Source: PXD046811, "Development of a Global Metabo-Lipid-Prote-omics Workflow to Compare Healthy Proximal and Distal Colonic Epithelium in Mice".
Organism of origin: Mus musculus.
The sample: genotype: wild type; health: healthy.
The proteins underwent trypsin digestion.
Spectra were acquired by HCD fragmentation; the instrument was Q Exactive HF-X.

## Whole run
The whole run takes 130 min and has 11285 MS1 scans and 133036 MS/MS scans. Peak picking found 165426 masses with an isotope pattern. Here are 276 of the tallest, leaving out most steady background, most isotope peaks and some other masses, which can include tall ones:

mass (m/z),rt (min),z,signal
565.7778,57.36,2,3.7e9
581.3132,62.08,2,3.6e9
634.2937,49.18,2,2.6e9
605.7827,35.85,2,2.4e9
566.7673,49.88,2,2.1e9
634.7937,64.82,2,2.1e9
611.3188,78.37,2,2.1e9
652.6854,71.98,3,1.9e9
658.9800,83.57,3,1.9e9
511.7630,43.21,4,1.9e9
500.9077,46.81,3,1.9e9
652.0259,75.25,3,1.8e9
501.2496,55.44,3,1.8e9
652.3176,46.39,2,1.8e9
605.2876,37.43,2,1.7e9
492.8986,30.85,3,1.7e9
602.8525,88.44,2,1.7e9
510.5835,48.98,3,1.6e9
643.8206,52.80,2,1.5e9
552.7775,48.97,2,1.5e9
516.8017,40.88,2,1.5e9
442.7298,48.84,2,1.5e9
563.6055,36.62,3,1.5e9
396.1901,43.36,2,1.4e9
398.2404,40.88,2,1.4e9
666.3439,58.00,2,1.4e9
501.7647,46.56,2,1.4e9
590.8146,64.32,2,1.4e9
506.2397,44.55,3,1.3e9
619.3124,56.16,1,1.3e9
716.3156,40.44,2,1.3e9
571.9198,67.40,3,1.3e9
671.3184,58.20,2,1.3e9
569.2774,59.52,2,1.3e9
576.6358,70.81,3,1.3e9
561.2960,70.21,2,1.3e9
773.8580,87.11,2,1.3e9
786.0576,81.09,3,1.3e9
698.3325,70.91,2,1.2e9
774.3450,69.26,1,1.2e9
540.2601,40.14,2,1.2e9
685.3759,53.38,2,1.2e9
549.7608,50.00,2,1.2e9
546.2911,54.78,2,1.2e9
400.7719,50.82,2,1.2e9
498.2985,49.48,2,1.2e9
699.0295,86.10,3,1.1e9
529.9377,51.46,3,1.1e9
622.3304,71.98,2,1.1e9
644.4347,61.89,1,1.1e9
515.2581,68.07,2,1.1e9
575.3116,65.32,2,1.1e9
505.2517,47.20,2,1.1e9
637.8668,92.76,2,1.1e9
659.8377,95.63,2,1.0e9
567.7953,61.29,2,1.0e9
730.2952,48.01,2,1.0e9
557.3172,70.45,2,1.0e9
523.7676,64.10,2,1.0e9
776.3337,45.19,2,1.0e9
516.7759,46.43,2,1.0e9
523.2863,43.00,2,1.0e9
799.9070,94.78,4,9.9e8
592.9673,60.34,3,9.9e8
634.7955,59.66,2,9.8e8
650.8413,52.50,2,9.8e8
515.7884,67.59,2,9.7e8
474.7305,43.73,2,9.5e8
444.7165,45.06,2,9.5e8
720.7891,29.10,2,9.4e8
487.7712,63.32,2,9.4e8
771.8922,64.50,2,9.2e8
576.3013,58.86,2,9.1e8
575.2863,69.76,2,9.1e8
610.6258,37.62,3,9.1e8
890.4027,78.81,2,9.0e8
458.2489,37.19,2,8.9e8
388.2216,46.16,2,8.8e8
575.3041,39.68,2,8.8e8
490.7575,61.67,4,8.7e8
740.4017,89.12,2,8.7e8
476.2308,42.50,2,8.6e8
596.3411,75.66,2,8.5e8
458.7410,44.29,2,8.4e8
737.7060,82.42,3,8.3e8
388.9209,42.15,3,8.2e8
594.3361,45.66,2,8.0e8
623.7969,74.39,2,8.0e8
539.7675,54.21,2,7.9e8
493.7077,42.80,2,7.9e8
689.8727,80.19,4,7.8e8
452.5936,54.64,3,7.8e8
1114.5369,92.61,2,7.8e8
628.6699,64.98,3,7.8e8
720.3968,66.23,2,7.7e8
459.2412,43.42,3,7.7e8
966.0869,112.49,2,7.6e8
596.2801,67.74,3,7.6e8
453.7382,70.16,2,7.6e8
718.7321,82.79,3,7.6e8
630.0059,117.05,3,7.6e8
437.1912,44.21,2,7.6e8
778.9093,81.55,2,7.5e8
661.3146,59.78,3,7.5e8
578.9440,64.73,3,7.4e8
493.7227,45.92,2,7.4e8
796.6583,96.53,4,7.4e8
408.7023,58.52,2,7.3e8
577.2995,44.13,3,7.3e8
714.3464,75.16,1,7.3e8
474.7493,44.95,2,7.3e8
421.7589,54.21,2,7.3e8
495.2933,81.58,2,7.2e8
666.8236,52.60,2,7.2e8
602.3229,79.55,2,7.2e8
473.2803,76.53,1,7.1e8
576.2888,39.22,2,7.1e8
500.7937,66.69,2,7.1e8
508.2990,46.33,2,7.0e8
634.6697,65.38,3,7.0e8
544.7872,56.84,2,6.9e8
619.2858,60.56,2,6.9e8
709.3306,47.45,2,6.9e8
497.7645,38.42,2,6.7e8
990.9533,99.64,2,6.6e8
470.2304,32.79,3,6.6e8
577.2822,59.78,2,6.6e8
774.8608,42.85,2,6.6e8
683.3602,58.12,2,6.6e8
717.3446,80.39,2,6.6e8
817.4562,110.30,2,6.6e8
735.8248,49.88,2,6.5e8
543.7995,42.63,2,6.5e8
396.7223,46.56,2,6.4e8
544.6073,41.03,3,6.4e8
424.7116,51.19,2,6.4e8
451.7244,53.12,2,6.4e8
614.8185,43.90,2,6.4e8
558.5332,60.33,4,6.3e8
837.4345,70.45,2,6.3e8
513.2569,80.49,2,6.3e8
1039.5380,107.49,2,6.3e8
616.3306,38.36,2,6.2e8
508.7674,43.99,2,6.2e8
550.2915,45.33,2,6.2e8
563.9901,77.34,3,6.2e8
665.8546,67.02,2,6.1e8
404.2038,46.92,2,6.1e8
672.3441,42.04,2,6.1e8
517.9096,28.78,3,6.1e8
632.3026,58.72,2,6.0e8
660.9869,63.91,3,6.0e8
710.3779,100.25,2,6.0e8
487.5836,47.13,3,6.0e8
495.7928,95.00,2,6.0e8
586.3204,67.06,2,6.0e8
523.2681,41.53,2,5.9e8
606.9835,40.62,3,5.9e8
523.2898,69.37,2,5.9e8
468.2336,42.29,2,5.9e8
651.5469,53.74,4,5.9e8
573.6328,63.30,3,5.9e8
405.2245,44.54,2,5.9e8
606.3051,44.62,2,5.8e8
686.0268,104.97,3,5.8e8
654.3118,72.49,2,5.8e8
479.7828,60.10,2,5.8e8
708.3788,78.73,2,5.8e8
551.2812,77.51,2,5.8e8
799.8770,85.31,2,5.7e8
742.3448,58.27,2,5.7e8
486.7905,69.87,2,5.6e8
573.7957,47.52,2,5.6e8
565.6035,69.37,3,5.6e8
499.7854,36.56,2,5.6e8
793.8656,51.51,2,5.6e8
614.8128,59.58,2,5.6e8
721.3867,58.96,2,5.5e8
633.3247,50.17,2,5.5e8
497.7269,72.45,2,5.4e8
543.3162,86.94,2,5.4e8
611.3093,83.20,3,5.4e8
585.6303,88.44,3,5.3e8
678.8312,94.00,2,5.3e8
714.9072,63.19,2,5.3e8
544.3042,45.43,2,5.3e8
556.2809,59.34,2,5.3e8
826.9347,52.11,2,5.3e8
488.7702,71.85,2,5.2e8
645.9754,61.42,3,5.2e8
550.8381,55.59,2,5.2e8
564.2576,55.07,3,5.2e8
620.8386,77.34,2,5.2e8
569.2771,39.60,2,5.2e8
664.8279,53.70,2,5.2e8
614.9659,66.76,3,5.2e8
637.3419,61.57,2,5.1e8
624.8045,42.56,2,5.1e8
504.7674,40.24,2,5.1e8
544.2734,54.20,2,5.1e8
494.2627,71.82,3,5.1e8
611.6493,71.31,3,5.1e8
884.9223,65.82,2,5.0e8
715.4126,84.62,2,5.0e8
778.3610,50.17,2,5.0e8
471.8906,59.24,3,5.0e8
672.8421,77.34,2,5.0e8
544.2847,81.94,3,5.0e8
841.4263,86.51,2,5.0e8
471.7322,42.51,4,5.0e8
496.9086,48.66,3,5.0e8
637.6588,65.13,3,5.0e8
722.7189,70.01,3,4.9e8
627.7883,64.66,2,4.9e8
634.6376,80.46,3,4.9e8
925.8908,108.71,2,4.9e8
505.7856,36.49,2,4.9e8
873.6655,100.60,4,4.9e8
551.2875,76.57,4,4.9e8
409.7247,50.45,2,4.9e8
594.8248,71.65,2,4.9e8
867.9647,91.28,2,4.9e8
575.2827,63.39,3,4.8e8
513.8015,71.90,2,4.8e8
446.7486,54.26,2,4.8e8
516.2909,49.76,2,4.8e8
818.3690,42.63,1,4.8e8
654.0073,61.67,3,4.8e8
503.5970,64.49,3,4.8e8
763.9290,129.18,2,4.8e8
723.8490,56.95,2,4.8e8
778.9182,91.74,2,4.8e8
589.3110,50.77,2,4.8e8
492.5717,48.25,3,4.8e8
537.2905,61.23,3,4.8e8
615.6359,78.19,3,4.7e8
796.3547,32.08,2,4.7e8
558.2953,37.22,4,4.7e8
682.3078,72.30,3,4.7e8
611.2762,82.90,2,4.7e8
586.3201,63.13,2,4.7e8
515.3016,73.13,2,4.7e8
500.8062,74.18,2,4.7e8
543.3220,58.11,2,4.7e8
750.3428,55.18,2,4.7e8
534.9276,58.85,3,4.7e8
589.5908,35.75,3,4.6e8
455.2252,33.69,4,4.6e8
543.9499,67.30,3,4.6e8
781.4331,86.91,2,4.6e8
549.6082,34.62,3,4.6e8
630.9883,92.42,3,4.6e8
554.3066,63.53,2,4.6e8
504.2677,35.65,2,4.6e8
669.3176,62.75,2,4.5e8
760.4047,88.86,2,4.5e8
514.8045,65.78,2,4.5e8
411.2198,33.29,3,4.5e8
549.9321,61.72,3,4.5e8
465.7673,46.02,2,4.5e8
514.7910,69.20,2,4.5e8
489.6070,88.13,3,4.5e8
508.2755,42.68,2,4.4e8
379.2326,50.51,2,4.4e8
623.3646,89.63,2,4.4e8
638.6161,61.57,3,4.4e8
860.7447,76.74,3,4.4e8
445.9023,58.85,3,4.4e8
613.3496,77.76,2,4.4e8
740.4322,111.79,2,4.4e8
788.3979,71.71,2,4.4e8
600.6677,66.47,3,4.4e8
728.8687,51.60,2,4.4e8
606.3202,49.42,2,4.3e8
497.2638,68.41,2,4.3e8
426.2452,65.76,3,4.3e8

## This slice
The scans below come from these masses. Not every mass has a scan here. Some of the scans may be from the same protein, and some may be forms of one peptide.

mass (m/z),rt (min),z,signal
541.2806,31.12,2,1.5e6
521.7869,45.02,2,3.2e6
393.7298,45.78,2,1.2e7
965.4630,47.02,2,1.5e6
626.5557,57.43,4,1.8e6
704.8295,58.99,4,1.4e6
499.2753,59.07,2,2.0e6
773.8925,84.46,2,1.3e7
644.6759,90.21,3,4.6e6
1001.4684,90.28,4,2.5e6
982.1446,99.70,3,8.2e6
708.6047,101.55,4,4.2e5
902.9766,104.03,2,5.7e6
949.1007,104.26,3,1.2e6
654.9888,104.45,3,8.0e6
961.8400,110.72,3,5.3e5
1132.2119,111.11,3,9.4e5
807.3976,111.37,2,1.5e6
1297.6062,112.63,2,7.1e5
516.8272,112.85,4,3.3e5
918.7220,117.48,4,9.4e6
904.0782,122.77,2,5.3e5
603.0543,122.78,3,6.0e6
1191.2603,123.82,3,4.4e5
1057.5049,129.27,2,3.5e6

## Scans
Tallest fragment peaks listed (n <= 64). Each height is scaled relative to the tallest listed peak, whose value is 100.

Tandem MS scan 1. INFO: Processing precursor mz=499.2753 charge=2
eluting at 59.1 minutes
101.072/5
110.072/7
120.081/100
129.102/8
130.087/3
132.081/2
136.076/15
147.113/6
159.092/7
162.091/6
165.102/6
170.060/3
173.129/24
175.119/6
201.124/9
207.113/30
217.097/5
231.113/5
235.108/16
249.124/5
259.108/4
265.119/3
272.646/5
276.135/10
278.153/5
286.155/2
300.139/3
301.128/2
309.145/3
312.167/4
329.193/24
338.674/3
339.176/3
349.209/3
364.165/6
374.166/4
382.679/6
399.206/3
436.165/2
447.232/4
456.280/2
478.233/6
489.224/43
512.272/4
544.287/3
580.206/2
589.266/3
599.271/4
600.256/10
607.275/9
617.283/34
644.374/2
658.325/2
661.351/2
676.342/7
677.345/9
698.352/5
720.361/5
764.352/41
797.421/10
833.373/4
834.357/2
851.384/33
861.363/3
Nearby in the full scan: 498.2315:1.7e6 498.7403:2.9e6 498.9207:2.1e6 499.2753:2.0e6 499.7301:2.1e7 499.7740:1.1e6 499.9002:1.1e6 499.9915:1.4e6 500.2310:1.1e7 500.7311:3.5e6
Potential peptides:
- TVVWYTTK | 90%
Labelled peaks: 129.102 -> y1-H2O | 130.087 -> y1-NH3 | 136.076 -> Imm-Y | 147.113 -> y1 | 159.092 -> Imm-W | 173.129 -> a2 | 201.124 -> b2 | 349.209 -> y3 | 512.272 -> y4 | 698.352 -> y5 | 797.421 -> y6

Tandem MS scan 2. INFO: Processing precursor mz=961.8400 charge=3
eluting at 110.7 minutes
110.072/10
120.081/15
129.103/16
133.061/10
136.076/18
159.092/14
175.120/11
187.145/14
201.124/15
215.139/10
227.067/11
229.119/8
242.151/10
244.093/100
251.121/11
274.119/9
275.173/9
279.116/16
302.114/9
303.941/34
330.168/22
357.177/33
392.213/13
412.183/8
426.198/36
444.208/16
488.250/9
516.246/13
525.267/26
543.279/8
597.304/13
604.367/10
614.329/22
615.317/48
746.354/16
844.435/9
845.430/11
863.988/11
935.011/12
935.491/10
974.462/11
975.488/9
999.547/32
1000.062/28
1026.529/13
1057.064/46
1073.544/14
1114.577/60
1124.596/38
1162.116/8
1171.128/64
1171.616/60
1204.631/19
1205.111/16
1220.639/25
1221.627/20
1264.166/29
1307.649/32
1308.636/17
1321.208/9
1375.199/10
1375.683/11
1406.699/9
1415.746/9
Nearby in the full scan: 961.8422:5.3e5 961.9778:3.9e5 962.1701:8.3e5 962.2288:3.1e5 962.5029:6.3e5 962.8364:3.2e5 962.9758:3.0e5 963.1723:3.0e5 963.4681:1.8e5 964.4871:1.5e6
Potential peptides:
- DQLSVLDN(+0.98)GVDIVVGTPGRLDDLVSTGK | 90%
Labelled peaks: 129.103 -> y1-H2O | 201.124 -> internal LS | 227.067 -> b2-NH3 | 229.119 -> internal LD | 242.151 -> internal QL | 244.093 -> b2 | 357.177 -> b3 | 392.213 -> y4 | 426.198 -> b4-H2O | 444.208 -> b4 | 525.267 -> b5-H2O | 543.279 -> b5 | 604.367 -> y6 | 863.988 -> y17^2+ | 999.547 -> y20^2+ | 1057.064 -> y21^2+ | 1114.577 -> y22^2+ | 1162.116 -> y23-H2O^2+ | 1171.128 -> y23^2+ | 1220.639 -> y24^2+ | 1264.166 -> y25^2+ | 1415.746 -> y14

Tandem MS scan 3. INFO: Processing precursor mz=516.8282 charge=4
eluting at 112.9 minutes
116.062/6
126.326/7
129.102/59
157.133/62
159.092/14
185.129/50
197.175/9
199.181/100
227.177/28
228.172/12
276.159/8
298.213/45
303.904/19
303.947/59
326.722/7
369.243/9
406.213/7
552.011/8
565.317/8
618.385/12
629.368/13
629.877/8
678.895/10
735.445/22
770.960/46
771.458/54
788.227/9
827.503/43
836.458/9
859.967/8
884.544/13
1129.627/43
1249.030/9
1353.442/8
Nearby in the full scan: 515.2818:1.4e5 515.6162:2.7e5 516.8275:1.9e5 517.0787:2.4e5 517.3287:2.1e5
Potential peptides:
- LLALLALVKPEVWTLKEK | 99%
Labelled peaks: 129.102 -> y1-H2O | 157.133 -> internal LA-CO | 159.092 -> Imm-W | 185.129 -> internal LA | 199.181 -> a2 | 227.177 -> b2 | 228.172 -> internal VK | 276.159 -> y2 | 298.213 -> b3 | 552.011 -> y14^3+ | 565.317 -> y9^2+ | 618.385 -> y5 | 629.368 -> y10^2+ | 678.895 -> y11^2+ | 735.445 -> y12^2+ | 770.960 -> y13^2+ | 771.458 -> y13^2+ isotope | 827.503 -> y14^2+ | 1129.627 -> y9

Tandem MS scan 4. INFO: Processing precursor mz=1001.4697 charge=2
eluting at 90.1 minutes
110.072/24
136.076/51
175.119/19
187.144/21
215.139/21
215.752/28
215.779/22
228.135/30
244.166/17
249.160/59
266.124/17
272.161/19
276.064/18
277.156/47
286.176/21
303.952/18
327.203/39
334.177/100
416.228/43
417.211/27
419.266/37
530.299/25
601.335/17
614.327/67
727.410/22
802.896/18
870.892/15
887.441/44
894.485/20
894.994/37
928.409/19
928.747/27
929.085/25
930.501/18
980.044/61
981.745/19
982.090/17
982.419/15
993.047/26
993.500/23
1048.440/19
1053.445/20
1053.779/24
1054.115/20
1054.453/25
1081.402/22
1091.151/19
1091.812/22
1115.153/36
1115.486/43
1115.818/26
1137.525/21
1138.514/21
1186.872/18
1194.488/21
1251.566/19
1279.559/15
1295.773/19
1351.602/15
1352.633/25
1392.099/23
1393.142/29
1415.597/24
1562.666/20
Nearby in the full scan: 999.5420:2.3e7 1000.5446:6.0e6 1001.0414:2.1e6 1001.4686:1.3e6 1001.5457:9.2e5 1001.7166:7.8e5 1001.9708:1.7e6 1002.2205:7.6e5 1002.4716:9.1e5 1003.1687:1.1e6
Potential peptides: no peptide assigned

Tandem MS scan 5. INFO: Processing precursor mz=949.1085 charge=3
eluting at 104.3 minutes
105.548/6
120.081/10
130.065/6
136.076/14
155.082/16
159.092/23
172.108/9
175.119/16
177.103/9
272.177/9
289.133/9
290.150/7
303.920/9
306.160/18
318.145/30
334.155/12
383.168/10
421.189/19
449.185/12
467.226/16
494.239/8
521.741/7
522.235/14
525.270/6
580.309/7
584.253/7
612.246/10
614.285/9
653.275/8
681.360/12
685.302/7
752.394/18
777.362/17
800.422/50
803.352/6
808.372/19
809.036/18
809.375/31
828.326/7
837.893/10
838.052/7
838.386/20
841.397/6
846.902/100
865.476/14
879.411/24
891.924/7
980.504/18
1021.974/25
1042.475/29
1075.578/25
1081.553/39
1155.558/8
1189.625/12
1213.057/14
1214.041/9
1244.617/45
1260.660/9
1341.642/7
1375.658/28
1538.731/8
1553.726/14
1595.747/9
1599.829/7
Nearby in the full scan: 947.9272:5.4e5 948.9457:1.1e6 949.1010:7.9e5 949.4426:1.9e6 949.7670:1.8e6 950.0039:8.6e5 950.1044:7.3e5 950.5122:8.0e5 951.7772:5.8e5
Potential peptides:
- WFSPGNNPYTGAPDWLYAGHYFER | 90%
Labelled peaks: 120.081 -> Imm-F | 136.076 -> Imm-Y | 159.092 -> Imm-W | 175.119 -> y1 | 306.160 -> a2 | 334.155 -> b2 | 383.168 -> internal PGNN | 421.189 -> b3 | 521.741 -> y8^2+ | 614.285 -> y4 | 777.362 -> y12^2+ | 803.352 -> b7 | 808.372 -> y6 | 809.036 -> y21^3+ | 809.375 -> y21^3+ isotope | 838.052 -> y22^3+ | 838.386 -> y22^3+ isotope | 841.397 -> y14^2+ | 879.411 -> y7 | 891.924 -> y15^2+ | 1021.974 -> y17^2+ | 1042.475 -> y8 | 1155.558 -> y9 | 1213.057 -> y21^2+ | 1341.642 -> y10 | 1553.726 -> y12

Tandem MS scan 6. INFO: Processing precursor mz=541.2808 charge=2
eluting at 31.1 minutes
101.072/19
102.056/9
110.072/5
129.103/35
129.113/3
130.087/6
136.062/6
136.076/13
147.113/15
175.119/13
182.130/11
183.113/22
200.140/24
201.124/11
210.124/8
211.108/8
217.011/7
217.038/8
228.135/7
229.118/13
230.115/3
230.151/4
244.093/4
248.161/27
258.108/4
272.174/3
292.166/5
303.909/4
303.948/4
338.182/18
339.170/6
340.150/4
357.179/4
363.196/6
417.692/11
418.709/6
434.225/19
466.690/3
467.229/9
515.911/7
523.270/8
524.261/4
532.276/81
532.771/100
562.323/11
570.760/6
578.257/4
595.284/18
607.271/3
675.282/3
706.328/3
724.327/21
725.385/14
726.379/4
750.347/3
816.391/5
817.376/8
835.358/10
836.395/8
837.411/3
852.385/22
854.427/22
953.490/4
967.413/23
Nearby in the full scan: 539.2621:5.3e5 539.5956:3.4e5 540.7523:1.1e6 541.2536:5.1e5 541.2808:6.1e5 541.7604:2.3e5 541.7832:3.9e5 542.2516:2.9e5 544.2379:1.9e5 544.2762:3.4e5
Potential peptides:
- QDIYKESAK | 99%
Labelled peaks: 101.072 -> a1 | 102.056 -> Imm-E | 129.103 -> y1-H2O | 130.087 -> y1-NH3 | 136.076 -> Imm-Y | 147.113 -> y1 | 200.140 -> y2-H2O | 201.124 -> y2-NH3 | 244.093 -> b2 | 292.166 -> internal YK | 339.170 -> b3-H2O | 340.150 -> b3-NH3 | 357.179 -> b3 | 363.196 -> y6^2+ | 434.225 -> y4 | 532.276 -> parent-H2O^2+ | 532.771 -> parent-NH3^2+ | 562.323 -> y5 | 725.385 -> y6 | 953.490 -> y8
Likely co-fragmented peptide: LDQEQEYR/2 at m/z 540.75, with 175.119 -> y1 | 229.118 -> b2 | 338.182 -> y2 | 467.229 -> y3 | 595.284 -> y4 | 724.327 -> y5 | 852.385 -> y6 | 967.413 -> y7

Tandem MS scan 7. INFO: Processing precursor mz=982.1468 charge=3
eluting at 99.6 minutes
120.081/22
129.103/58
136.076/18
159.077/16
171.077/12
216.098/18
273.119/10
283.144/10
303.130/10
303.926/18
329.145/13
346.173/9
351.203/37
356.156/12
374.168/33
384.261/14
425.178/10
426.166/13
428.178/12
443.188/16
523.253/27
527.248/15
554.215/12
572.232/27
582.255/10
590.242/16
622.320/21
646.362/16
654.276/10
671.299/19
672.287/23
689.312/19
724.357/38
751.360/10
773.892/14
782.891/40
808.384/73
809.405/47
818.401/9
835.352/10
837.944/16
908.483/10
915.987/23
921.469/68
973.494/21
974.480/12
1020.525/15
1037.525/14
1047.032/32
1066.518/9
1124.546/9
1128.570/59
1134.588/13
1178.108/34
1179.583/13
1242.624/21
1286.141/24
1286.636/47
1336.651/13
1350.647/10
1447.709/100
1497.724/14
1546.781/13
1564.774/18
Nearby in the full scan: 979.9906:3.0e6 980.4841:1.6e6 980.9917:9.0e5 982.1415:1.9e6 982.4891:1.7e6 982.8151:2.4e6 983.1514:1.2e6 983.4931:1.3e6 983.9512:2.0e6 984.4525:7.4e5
Potential peptides:
- ASNTSEVYFDGVKVPSENVLGEVGDGFK | 99%
Labelled peaks: 120.081 -> Imm-F | 129.103 -> y1-H2O | 136.076 -> Imm-Y | 159.077 -> b2 | 216.098 -> internal NT | 273.119 -> b3 | 303.130 -> internal SNT | 329.145 -> internal VGDG | 346.173 -> a4 | 351.203 -> y3 | 356.156 -> b4-H2O | 374.168 -> b4 | 384.261 -> internal GVKV | 426.166 -> internal YFD | 428.178 -> internal PSEN | 443.188 -> b5-H2O | 523.253 -> y5 | 527.248 -> internal PSENV | 572.232 -> b6-H2O | 590.242 -> b6 | 622.320 -> y6 | 671.299 -> b7-H2O | 672.287 -> b7-NH3 | 689.312 -> b7 | 724.357 -> y14^2+ | 751.360 -> y7 | 773.892 -> y15^2+ | 808.384 -> y8 | 835.352 -> b8-NH3 | 837.944 -> y16^2+ | 915.987 -> y18^2+ | 921.469 -> y9 | 973.494 -> y19^2+ | 1047.032 -> y20^2+ | 1128.570 -> y21^2+ | 1134.588 -> y11 | 1178.108 -> y22^2+ | 1242.624 -> y23^2+ | 1286.141 -> y24^2+ | 1286.636 -> y24^2+ isotope | 1336.651 -> y25^2+ | 1350.647 -> y13 | 1447.709 -> y14 | 1497.724 -> b14 | 1546.781 -> y15

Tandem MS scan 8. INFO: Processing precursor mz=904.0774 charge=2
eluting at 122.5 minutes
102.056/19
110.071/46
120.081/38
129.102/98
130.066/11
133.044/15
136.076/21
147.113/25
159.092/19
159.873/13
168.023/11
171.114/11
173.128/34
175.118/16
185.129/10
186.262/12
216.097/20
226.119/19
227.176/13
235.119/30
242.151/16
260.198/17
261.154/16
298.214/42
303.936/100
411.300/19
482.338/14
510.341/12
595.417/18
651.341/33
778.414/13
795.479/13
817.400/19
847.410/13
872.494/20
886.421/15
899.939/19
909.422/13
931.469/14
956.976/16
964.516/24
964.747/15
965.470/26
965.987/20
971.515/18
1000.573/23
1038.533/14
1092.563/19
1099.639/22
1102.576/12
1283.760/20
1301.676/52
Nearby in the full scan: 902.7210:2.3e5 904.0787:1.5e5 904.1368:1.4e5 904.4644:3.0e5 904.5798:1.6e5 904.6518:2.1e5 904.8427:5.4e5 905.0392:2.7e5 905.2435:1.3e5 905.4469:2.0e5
Against scan 3, this peptide measures about 257.14 Da lighter. The peaks in common include that scan's b2 and b3. Shifted by that mass: that scan's y9 to 872.494 (y7 here).
Potential peptides:
- LLALLALVKPEVWTLK | 99%
Labelled peaks: 102.056 -> Imm-E | 129.102 -> y1-H2O | 147.113 -> y1 | 159.092 -> Imm-W | 227.176 -> b2 | 260.198 -> y2 | 298.214 -> b3 | 411.300 -> b4 | 595.417 -> b6 | 872.494 -> y7 | 1000.573 -> y8 | 1099.639 -> y9 | 1283.760 -> y11

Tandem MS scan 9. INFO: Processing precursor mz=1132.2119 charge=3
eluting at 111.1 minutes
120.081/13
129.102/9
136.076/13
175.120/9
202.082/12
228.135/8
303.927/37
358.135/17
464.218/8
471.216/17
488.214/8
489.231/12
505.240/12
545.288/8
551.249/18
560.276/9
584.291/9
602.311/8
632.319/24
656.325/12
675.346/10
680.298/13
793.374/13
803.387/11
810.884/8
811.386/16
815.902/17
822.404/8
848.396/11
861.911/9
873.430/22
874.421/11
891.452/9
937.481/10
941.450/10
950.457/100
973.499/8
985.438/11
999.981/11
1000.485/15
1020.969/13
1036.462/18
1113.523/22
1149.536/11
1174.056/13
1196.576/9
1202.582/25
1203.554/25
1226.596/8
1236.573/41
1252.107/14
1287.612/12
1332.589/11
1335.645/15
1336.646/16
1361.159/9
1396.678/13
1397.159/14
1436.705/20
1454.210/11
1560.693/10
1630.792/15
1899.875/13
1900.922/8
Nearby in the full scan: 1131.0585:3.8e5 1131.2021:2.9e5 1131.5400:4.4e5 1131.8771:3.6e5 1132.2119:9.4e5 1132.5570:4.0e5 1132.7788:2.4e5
Potential peptides:
- INSRPPNSAQMYNFTSFTVSLNELESGMEK selected as M+3 | 90%
Labelled peaks: 120.081 -> Imm-F | 129.102 -> y1-H2O | 136.076 -> Imm-Y | 228.135 -> b2 | 464.218 -> y4 | 551.249 -> y5 | 680.298 -> y6 | 793.374 -> y7 | 810.884 -> b14^2+ | 811.386 -> b14^2+ isotope | 937.481 -> b9 | 1036.462 -> y9 | 1113.523 -> b20-NH3^2+ | 1149.536 -> y10 | 1196.576 -> b11 | 1226.596 -> b22-H2O^2+ | 1236.573 -> y11 | 1335.645 -> y12 | 1336.646 -> y12 isotope | 1436.705 -> y13 | 1900.922 -> y17-H2O

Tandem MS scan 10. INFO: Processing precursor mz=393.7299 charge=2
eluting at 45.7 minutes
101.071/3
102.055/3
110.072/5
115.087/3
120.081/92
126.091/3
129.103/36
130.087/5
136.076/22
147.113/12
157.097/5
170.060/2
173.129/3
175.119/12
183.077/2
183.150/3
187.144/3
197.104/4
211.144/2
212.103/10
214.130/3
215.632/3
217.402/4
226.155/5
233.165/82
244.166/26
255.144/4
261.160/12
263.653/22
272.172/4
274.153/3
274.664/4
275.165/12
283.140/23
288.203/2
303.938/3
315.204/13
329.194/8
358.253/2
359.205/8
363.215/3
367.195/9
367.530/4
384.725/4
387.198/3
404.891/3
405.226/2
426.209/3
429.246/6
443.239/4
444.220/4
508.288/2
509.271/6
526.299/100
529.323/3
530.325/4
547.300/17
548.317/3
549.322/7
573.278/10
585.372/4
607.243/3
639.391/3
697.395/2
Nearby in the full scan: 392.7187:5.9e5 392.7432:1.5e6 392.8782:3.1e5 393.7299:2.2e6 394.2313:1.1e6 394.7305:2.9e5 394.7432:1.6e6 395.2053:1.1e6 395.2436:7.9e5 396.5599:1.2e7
Potential peptides:
- FLPNAPK | 99%
Labelled peaks: 120.081 -> Imm-F | 129.103 -> y1-H2O | 130.087 -> y1-NH3 | 147.113 -> y1 | 183.150 -> internal LP-CO | 211.144 -> internal LP | 212.103 -> internal PN | 226.155 -> y2-H2O | 233.165 -> a2 | 244.166 -> y2 | 261.160 -> b2 | 263.653 -> y5^2+ | 283.140 -> internal PNA | 315.204 -> y3 | 384.725 -> parent-H2O^2+ | 429.246 -> y4 | 509.271 -> y5-NH3 | 526.299 -> y5

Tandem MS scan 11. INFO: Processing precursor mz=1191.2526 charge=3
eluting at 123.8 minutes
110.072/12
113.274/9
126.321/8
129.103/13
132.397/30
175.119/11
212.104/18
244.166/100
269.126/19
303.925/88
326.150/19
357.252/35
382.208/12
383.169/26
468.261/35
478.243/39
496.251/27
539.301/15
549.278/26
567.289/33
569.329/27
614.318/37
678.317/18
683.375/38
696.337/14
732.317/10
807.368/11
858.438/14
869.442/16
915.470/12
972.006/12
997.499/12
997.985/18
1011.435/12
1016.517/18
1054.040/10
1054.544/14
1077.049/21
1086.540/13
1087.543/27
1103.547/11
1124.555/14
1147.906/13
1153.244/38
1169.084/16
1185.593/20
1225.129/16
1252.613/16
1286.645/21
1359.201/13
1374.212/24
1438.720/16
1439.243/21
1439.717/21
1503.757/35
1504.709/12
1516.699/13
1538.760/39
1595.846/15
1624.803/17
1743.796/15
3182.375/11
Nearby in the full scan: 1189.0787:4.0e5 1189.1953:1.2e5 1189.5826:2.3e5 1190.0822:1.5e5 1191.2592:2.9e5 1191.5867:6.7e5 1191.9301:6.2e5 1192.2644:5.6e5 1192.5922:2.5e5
Potential peptides:
- GGPGGGLAEEGELIEVIHLNLDDAQAFADNPDIPK | 90%
Labelled peaks: 110.072 -> Imm-H | 129.103 -> y1-H2O | 212.104 -> b3 | 244.166 -> y2 | 269.126 -> b4 | 326.150 -> b5 | 357.252 -> y3 | 382.208 -> internal PGGGL | 383.169 -> b6 | 468.261 -> a7 | 478.243 -> b7-H2O | 496.251 -> b7 | 549.278 -> b8-H2O | 567.289 -> b8 | 569.329 -> y5 | 678.317 -> b9-H2O | 683.375 -> y6 | 696.337 -> b9 | 807.368 -> b10-H2O | 858.438 -> b18^2+ | 869.442 -> y8 | 972.006 -> b20^2+ | 997.499 -> y18^2+ | 1011.435 -> b12 | 1016.517 -> y9 | 1054.040 -> y19^2+ | 1054.544 -> y19^2+ isotope | 1077.049 -> b22-H2O^2+ | 1087.543 -> y10 | 1103.547 -> y20^2+ | 1153.244 -> y33^3+ | 1185.593 -> parent-NH3^3+ | 1286.645 -> y12 | 1374.212 -> y25^2+ | 1438.720 -> y26^2+ | 1516.699 -> y14 | 1538.760 -> y28^2+ | 1743.796 -> y16

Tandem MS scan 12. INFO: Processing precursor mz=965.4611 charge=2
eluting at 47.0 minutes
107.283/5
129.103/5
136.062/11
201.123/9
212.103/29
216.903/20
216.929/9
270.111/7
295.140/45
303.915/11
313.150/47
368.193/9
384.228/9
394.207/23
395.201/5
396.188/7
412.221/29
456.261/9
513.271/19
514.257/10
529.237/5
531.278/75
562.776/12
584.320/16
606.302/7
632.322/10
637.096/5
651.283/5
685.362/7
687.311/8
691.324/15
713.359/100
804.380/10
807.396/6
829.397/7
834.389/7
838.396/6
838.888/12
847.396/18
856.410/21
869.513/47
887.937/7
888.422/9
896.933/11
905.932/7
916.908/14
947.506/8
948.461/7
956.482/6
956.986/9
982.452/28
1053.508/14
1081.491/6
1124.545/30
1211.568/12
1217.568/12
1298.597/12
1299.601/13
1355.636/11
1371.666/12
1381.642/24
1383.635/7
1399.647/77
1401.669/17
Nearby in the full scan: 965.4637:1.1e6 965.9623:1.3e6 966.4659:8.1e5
Potential peptides:
- ALRDGAEPGDAASSTPNTVT | 99%
Labelled peaks: 201.123 -> y2-H2O | 212.103 -> internal PN | 270.111 -> internal PGD | 295.140 -> internal TPN-H2O | 313.150 -> internal TPN | 412.221 -> internal PNTV | 456.261 -> b4 | 513.271 -> b5 | 514.257 -> y5-NH3 | 531.278 -> y5 | 562.776 -> b12^2+ | 584.320 -> b6 | 632.322 -> y6 | 685.362 -> a7 | 691.324 -> b15-H2O^2+ | 713.359 -> b7 | 847.396 -> b18-H2O^2+ | 856.410 -> b18^2+ | 896.933 -> b19-H2O^2+ | 905.932 -> b19^2+ | 948.461 -> y10 | 982.452 -> b10 | 1053.508 -> b11 | 1124.545 -> b12 | 1211.568 -> b13 | 1217.568 -> y13 | 1298.597 -> b14 | 1299.601 -> b14 isotope | 1381.642 -> b15-H2O | 1399.647 -> b15

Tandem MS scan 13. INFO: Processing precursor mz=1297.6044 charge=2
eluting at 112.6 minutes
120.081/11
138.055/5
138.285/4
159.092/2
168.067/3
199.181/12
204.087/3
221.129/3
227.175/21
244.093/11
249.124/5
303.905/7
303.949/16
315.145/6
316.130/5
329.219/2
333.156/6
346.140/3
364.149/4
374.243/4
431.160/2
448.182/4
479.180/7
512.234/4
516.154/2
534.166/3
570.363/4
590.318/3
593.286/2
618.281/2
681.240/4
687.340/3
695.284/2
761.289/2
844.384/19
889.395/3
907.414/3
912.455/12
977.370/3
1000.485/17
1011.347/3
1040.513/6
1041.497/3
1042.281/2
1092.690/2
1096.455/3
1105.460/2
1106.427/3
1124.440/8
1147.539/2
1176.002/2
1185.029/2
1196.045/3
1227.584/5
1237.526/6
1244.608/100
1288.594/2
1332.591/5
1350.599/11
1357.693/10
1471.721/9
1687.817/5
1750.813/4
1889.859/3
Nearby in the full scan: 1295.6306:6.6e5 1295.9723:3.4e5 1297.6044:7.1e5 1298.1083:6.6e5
Potential peptides:
- LLFTDDSDSENLPFRPEGLDQW | 99%
Labelled peaks: 120.081 -> Imm-F | 159.092 -> Imm-W | 199.181 -> a2 | 221.129 -> internal FT-CO | 227.175 -> b2 | 244.093 -> internal EN | 249.124 -> internal FT | 315.145 -> y2-H2O | 316.130 -> y2-NH3 | 333.156 -> y2 | 346.140 -> internal FTD-H2O | 364.149 -> internal FTD | 374.243 -> b3 | 431.160 -> y3-NH3 | 448.182 -> y3 | 479.180 -> internal FTDD | 512.234 -> internal PEGLD | 590.318 -> b5 | 618.281 -> y5 | 687.340 -> b6-H2O | 844.384 -> y7 | 889.395 -> b8-H2O | 907.414 -> b8 | 1000.485 -> y8 | 1105.460 -> b10-H2O | 1147.539 -> y9 | 1176.002 -> y20-NH3^2+ | 1227.584 -> y10-NH3 | 1237.526 -> b11 | 1244.608 -> y10 | 1288.594 -> parent-H2O^2+ | 1332.591 -> b12-H2O | 1350.599 -> b12 | 1357.693 -> y11 | 1471.721 -> y12 | 1687.817 -> y14 | 1750.813 -> b15 | 1889.859 -> y16

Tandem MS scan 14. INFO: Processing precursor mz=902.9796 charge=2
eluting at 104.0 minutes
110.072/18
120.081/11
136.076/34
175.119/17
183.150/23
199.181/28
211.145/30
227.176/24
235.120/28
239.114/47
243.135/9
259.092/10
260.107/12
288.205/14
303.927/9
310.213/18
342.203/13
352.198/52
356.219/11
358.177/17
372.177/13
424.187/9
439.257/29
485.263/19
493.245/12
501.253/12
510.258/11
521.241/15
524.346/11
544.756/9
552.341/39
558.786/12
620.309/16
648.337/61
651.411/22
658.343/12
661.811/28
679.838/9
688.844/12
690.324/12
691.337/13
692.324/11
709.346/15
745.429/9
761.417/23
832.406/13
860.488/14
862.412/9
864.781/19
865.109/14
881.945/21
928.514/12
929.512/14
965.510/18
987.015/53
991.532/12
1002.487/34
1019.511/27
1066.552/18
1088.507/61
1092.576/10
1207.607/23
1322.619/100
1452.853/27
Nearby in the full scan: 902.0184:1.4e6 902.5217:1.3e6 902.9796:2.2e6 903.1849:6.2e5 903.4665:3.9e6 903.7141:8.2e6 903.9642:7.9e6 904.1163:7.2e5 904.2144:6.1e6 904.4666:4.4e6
Potential peptides:
- ILEEIDTMVLPEQFK | 99%
Labelled peaks: 120.081 -> Imm-F | 199.181 -> a2 | 227.176 -> b2 | 356.219 -> b3 | 485.263 -> b4 | 648.337 -> y5 | 761.417 -> y6 | 860.488 -> y7 | 991.532 -> y8 | 1092.576 -> y9 | 1207.607 -> y10

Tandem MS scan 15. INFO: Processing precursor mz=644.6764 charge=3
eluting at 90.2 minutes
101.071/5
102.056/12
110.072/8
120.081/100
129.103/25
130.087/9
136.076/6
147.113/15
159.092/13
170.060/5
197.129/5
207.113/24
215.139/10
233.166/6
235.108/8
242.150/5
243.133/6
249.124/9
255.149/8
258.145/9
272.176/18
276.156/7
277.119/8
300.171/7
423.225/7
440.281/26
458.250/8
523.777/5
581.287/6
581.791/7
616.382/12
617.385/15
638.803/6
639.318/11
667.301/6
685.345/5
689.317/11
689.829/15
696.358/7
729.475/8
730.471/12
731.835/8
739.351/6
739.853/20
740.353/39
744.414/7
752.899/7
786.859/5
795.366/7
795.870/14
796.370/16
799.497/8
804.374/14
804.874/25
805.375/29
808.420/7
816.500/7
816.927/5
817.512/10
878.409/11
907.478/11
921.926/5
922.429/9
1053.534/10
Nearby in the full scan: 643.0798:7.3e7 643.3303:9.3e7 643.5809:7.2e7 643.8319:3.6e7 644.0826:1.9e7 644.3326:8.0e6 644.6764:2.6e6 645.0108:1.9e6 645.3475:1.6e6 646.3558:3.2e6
Potential peptides:
- WLQINGEAIYASKPWR | 90%
Labelled peaks: 101.071 -> Imm-Q | 102.056 -> Imm-E | 136.076 -> Imm-Y | 159.092 -> Imm-W | 272.176 -> a2 | 300.171 -> b2 | 458.250 -> y3 | 696.358 -> y12^2+ | 744.414 -> y6 | 752.899 -> y13^2+ | 808.420 -> y14-NH3^2+ | 816.927 -> y14^2+ | 907.478 -> y7

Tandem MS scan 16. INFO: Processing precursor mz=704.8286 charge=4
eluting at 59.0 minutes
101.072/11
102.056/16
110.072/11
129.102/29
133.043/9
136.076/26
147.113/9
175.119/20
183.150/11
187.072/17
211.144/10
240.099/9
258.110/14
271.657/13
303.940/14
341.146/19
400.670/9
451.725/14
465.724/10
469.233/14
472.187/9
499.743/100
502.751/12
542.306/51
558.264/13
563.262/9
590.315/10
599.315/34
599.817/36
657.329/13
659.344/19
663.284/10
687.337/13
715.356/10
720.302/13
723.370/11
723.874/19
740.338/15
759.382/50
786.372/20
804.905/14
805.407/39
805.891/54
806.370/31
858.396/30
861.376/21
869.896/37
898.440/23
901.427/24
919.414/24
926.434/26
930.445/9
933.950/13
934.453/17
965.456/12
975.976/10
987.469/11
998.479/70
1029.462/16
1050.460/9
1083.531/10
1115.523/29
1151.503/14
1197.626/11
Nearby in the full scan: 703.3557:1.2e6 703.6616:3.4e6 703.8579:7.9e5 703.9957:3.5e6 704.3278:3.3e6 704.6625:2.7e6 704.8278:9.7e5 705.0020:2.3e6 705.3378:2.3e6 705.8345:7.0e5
Potential peptides: no confident match

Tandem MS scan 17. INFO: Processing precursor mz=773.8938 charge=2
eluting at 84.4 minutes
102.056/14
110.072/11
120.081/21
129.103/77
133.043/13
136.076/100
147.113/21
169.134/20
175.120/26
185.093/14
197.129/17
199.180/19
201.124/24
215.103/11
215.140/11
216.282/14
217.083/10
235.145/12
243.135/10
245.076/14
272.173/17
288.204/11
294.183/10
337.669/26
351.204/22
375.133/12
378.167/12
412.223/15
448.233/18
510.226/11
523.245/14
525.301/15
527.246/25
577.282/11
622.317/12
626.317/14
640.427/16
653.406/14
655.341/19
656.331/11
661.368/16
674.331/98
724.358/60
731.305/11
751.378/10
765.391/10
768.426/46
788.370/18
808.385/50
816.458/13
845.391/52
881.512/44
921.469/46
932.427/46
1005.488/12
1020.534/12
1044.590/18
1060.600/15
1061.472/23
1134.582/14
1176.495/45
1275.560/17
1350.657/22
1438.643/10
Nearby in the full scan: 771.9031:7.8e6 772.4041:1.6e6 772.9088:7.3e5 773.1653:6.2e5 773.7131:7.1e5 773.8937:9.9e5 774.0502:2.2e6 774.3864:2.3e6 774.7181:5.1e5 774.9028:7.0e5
Against scan 7, the neutral mass is about 1397.65 Da lighter. The peaks in common include scan 7's y3, y6, y8, y9, y11, y13 and y14^2+.
Potential peptides:
- VPSENVLGEVGDGFK | 99%
Labelled peaks: 102.056 -> Imm-E | 120.081 -> Imm-F | 129.103 -> y1-H2O | 147.113 -> y1 | 169.134 -> a2 | 197.129 -> b2 | 294.183 -> y2 | 351.204 -> y3 | 510.226 -> b5-NH3 | 527.246 -> b5 | 622.317 -> y6 | 626.317 -> b6 | 724.358 -> y14^2+ | 808.385 -> y8 | 921.469 -> y9 | 1020.534 -> y10 | 1134.582 -> y11 | 1350.657 -> y13
Likely co-fragmented peptide: DLKPSNILYVDESGNPEC(+57.02)LR/3 at m/z 773.72, with 175.120 -> y1 | 288.204 -> y2 | 448.233 -> y3 | 655.341 -> b6 | 674.331 -> y5 | 768.426 -> b7 | 788.370 -> y6 | 845.391 -> y7 | 881.512 -> b8 | 932.427 -> y8 | 1061.472 -> y9 | 1176.495 -> y10 | 1275.560 -> y11

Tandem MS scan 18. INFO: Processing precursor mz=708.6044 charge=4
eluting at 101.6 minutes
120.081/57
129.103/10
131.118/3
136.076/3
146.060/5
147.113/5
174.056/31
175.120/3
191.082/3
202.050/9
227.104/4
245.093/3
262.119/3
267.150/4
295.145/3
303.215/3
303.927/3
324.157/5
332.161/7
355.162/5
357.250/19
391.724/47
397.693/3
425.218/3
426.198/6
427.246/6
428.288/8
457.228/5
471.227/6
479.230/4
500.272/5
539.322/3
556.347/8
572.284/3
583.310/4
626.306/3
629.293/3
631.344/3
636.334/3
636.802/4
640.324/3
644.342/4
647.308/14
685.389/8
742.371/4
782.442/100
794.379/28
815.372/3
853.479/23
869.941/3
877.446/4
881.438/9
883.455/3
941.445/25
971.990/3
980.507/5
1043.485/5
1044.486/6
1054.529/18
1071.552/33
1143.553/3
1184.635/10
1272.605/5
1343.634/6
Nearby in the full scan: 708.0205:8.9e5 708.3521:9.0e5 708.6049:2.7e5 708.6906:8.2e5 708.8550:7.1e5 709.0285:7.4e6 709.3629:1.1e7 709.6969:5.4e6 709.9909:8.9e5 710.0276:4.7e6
Potential peptides:
- KSGDPGSLFGFSLAMHWQLQPEDKR | 90%
Labelled peaks: 120.081 -> Imm-F | 175.120 -> y1 | 303.215 -> y2 | 629.293 -> b7 | 644.342 -> y5 | 742.371 -> b8 | 869.941 -> y14^2+ | 971.990 -> y16^2+ | 1343.634 -> y24-NH3^2+

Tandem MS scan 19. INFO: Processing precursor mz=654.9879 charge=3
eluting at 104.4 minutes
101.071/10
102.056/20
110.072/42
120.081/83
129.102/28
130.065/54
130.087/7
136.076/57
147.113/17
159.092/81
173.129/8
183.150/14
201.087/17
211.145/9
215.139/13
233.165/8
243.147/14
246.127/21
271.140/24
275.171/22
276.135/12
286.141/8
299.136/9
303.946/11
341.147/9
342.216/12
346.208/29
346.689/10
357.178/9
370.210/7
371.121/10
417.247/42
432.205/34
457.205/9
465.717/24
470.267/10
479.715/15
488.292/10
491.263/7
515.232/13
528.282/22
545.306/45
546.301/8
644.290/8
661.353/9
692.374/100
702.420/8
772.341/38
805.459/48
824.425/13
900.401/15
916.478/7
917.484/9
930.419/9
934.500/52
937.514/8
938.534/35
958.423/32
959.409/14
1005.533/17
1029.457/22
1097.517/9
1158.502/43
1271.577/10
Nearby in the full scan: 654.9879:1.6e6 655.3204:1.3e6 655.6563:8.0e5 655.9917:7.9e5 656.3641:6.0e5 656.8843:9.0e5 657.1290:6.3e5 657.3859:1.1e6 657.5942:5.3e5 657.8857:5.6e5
Potential peptides:
- FFHPDQWAELFQAAGAK | 99%
Labelled peaks: 101.071 -> Imm-Q | 102.056 -> Imm-E | 110.072 -> Imm-H | 120.081 -> Imm-F | 129.102 -> y1-H2O | 130.087 -> y1-NH3 | 147.113 -> y1 | 159.092 -> Imm-W | 201.087 -> internal AE | 271.140 -> internal QAA | 275.171 -> y3 | 276.135 -> internal FQ | 341.147 -> internal PDQ | 346.208 -> y4 | 346.689 -> y7^2+ | 417.247 -> y5 | 432.205 -> b3 | 479.715 -> b7^2+ | 515.232 -> b8^2+ | 528.282 -> y6-NH3 | 545.306 -> y6 | 644.290 -> b5 | 692.374 -> y7 | 772.341 -> b6 | 805.459 -> y8 | 934.500 -> y9 | 958.423 -> b7 | 1005.533 -> y10 | 1029.457 -> b8 | 1158.502 -> b9 | 1271.577 -> b10

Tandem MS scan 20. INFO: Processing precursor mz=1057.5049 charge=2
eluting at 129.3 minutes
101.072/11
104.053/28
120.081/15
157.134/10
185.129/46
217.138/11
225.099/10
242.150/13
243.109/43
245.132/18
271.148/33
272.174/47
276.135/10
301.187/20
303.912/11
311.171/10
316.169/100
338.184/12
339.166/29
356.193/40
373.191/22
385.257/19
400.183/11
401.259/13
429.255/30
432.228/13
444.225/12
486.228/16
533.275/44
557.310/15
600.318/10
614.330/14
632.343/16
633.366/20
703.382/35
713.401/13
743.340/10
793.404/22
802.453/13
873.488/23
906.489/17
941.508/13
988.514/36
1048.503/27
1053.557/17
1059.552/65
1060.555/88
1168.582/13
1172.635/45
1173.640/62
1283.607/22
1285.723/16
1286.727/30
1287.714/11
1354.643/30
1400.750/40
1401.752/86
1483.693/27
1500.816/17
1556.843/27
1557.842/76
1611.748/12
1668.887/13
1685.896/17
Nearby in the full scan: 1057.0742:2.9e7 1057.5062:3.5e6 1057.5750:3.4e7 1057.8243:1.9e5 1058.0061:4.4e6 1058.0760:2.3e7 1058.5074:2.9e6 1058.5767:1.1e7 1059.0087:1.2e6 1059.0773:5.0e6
Potential peptides:
- QNLFQEADDFLC(+57.02)TFLPR | 99%
Labelled peaks: 101.072 -> a1 | 120.081 -> Imm-F | 225.099 -> b2-H2O | 243.109 -> b2 | 272.174 -> y2 | 338.184 -> b3-H2O | 339.166 -> b3-NH3 | 356.193 -> b3 | 385.257 -> y3 | 633.366 -> y5 | 743.340 -> b6-NH3 | 793.404 -> y6 | 906.489 -> y7 | 1048.503 -> parent-H2O^2+ | 1053.557 -> y8 | 1168.582 -> y9 | 1283.607 -> y10 | 1354.643 -> y11 | 1483.693 -> y12 | 1611.748 -> y13

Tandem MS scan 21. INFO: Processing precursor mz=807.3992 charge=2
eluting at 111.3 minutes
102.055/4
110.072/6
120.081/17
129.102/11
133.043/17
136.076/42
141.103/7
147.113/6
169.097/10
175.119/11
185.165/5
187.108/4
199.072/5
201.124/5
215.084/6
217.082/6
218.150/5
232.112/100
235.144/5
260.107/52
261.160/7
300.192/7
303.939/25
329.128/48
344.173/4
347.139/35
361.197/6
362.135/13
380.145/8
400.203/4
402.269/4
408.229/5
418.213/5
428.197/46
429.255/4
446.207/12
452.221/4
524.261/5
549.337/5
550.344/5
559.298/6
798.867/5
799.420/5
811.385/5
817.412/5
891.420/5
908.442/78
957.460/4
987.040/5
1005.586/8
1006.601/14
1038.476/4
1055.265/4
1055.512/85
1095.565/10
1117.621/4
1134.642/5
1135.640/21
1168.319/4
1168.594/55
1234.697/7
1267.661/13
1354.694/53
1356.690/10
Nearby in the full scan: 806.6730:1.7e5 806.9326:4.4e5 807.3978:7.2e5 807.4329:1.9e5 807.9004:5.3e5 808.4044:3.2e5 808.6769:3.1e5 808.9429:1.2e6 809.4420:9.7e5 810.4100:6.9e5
Potential peptides:
- C(+57.02)VSVIFPTWYWR | 99%
Labelled peaks: 120.081 -> Imm-F | 133.043 -> a1 | 136.076 -> Imm-Y | 169.097 -> internal VS-H2O | 175.119 -> y1 | 187.108 -> internal VS | 232.112 -> a2 | 260.107 -> b2 | 261.160 -> internal IF | 300.192 -> internal SVI | 329.128 -> b3-H2O | 344.173 -> y2-NH3 | 347.139 -> b3 | 361.197 -> y2 | 418.213 -> a4 | 428.197 -> b4-H2O | 446.207 -> b4 | 524.261 -> y3 | 811.385 -> y5 | 891.420 -> y6-NH3 | 908.442 -> y6 | 1038.476 -> y7-NH3 | 1055.512 -> y7 | 1168.594 -> y8 | 1267.661 -> y9 | 1354.694 -> y10
Likely co-fragmented peptide: ESYVETELIFALAK/2 at m/z 806.93, with 147.113 -> y1 | 217.082 -> b2 | 218.150 -> y2 | 380.145 -> b3 | 402.269 -> y4 | 549.337 -> y5 | 1134.642 -> y10

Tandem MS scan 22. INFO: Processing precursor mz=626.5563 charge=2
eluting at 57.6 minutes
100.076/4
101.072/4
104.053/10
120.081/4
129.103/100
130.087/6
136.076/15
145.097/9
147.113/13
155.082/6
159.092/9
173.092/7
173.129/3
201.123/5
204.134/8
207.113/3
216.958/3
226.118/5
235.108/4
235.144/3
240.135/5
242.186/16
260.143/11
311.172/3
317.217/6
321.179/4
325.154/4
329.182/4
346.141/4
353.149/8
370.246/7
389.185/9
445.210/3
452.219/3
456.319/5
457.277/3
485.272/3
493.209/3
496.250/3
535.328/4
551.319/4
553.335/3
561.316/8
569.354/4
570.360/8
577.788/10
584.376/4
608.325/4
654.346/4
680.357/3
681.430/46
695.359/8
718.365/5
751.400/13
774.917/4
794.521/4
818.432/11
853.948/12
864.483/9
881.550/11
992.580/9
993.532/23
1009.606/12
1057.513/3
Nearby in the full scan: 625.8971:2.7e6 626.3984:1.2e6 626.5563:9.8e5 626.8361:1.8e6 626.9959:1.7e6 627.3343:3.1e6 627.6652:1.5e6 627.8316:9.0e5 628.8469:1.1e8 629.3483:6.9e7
Potential peptides: none found
Part of the spectrum fits: LKQSLPPGLAVK/2 at m/z 625.90, with 147.113 -> y1 | 242.186 -> b2 | 317.217 -> y3 | 370.246 -> b3 | 457.277 -> b4 | 570.360 -> b5 | 584.376 -> y6 | 681.430 -> y7 | 881.550 -> y9 | 1009.606 -> y10

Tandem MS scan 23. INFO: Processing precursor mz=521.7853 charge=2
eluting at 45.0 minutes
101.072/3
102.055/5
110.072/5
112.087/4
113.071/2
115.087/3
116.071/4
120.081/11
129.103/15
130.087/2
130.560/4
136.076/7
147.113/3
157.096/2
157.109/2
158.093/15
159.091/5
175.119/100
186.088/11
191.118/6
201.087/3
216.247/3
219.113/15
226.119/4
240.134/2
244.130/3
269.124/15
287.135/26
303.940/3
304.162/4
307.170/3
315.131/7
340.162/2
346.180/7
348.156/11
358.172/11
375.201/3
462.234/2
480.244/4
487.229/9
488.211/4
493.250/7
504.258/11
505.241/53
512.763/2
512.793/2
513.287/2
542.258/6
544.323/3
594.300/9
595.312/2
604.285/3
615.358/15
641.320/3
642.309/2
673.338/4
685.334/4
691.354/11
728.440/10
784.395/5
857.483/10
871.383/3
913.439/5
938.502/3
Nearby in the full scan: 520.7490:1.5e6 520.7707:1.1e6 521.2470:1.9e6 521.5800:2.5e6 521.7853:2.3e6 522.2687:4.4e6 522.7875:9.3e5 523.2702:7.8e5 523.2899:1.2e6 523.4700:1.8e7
Potential peptides:
- NAEIAQQLR | 99%
Labelled peaks: 101.072 -> Imm-Q | 102.055 -> Imm-E | 112.087 -> Imm-R-NH3 | 157.109 -> y1-H2O | 158.093 -> a2 | 175.119 -> y1 | 186.088 -> b2 | 287.135 -> a3 | 315.131 -> b3 | 544.323 -> y4 | 615.358 -> y5 | 728.440 -> y6 | 857.483 -> y7

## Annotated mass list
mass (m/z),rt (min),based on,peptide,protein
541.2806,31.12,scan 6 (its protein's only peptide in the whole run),QDIYKESAK,Znf583 (rests on one peptide)
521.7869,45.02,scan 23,NAEIAQQLR,Oxa1l
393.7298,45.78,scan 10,FLPNAPK,Ddx1
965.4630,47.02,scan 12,ALRDGAEPGDAASSTPNTVT,Mrgprf
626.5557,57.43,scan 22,unlabelled,-
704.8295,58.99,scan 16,unlabelled,-
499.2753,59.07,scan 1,TVVWYTTK,Fuca1
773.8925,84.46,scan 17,VPSENVLGEVGDGFK,Acadvl
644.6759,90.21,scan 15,WLQINGEAIYASKPWR,Fuca1
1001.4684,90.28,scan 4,unlabelled,-
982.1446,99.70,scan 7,ASNTSEVYFDGVKVPSENVLGEVGDGFK,Acadvl
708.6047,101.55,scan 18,KSGDPGSLFGFSLAMHWQLQPEDKR,Itga6
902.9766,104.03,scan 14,ILEEIDTMVLPEQFK,Bag1
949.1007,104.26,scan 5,WFSPGNNPYTGAPDWLYAGHYFER,Osbpl2
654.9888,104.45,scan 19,FFHPDQWAELFQAAGAK,Fuca1
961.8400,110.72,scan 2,DQLSVLDN(+0.98)GVDIVVGTPGRLDDLVSTGK,Ddx1
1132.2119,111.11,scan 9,INSRPPNSAQMYNFTSFTVSLNELESGMEK selected as M+3,Osbpl2
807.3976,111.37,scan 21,C(+57.02)VSVIFPTWYWR,Mrgprf
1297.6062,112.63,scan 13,LLFTDDSDSENLPFRPEGLDQW,Pyy
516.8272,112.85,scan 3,LLALLALVKPEVWTLKEK,Psme2
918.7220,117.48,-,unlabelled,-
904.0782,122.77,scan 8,LLALLALVKPEVWTLK,Psme2
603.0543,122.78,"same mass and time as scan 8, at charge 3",LLALLALVKPEVWTLK,Psme2
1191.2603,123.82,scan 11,GGPGGGLAEEGELIEVIHLNLDDAQAFADNPDIPK,Nudt14
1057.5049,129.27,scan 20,QNLFQEADDFLC(+57.02)TFLPR,Psme2

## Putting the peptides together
- Scans 1, 15 and 19: 3 peptides of Tissue alpha-L-fucosidase (Fuca1, Q99LJ1). These scans cover residues 100-116, 347-362 and 370-377 of its 452 residues.
- Scans 2 and 10: 2 peptides of ATP-dependent RNA helicase DDX1 (Ddx1, Q91VR5). These scans cover residues 282-288 and 331-358 of its 740 residues.
- Scans 3, 8 and 20: 3 peptides of Proteasome activator complex subunit 2 (Psme2, P97372). These scans cover residues 22-38 and 100-117 of its 239 residues.
- Scans 5 and 9: 2 peptides of Oxysterol-binding protein-related protein 2 (Osbpl2, Q8BX94). These scans cover residues 370-399 and 452-475 of its 484 residues.
- Scans 7 and 17: 2 peptides of Very long-chain specific acyl-CoA dehydrogenase, mitochondrial (Acadvl, P50544). These scans cover residues 305-332 of its 656 residues.
- Scans 12 and 21: 2 peptides of Mas-related G-protein coupled receptor member F (Mrgprf, Q8VCJ6). These scans cover residues 142-153 and 313-332 of its 343 residues.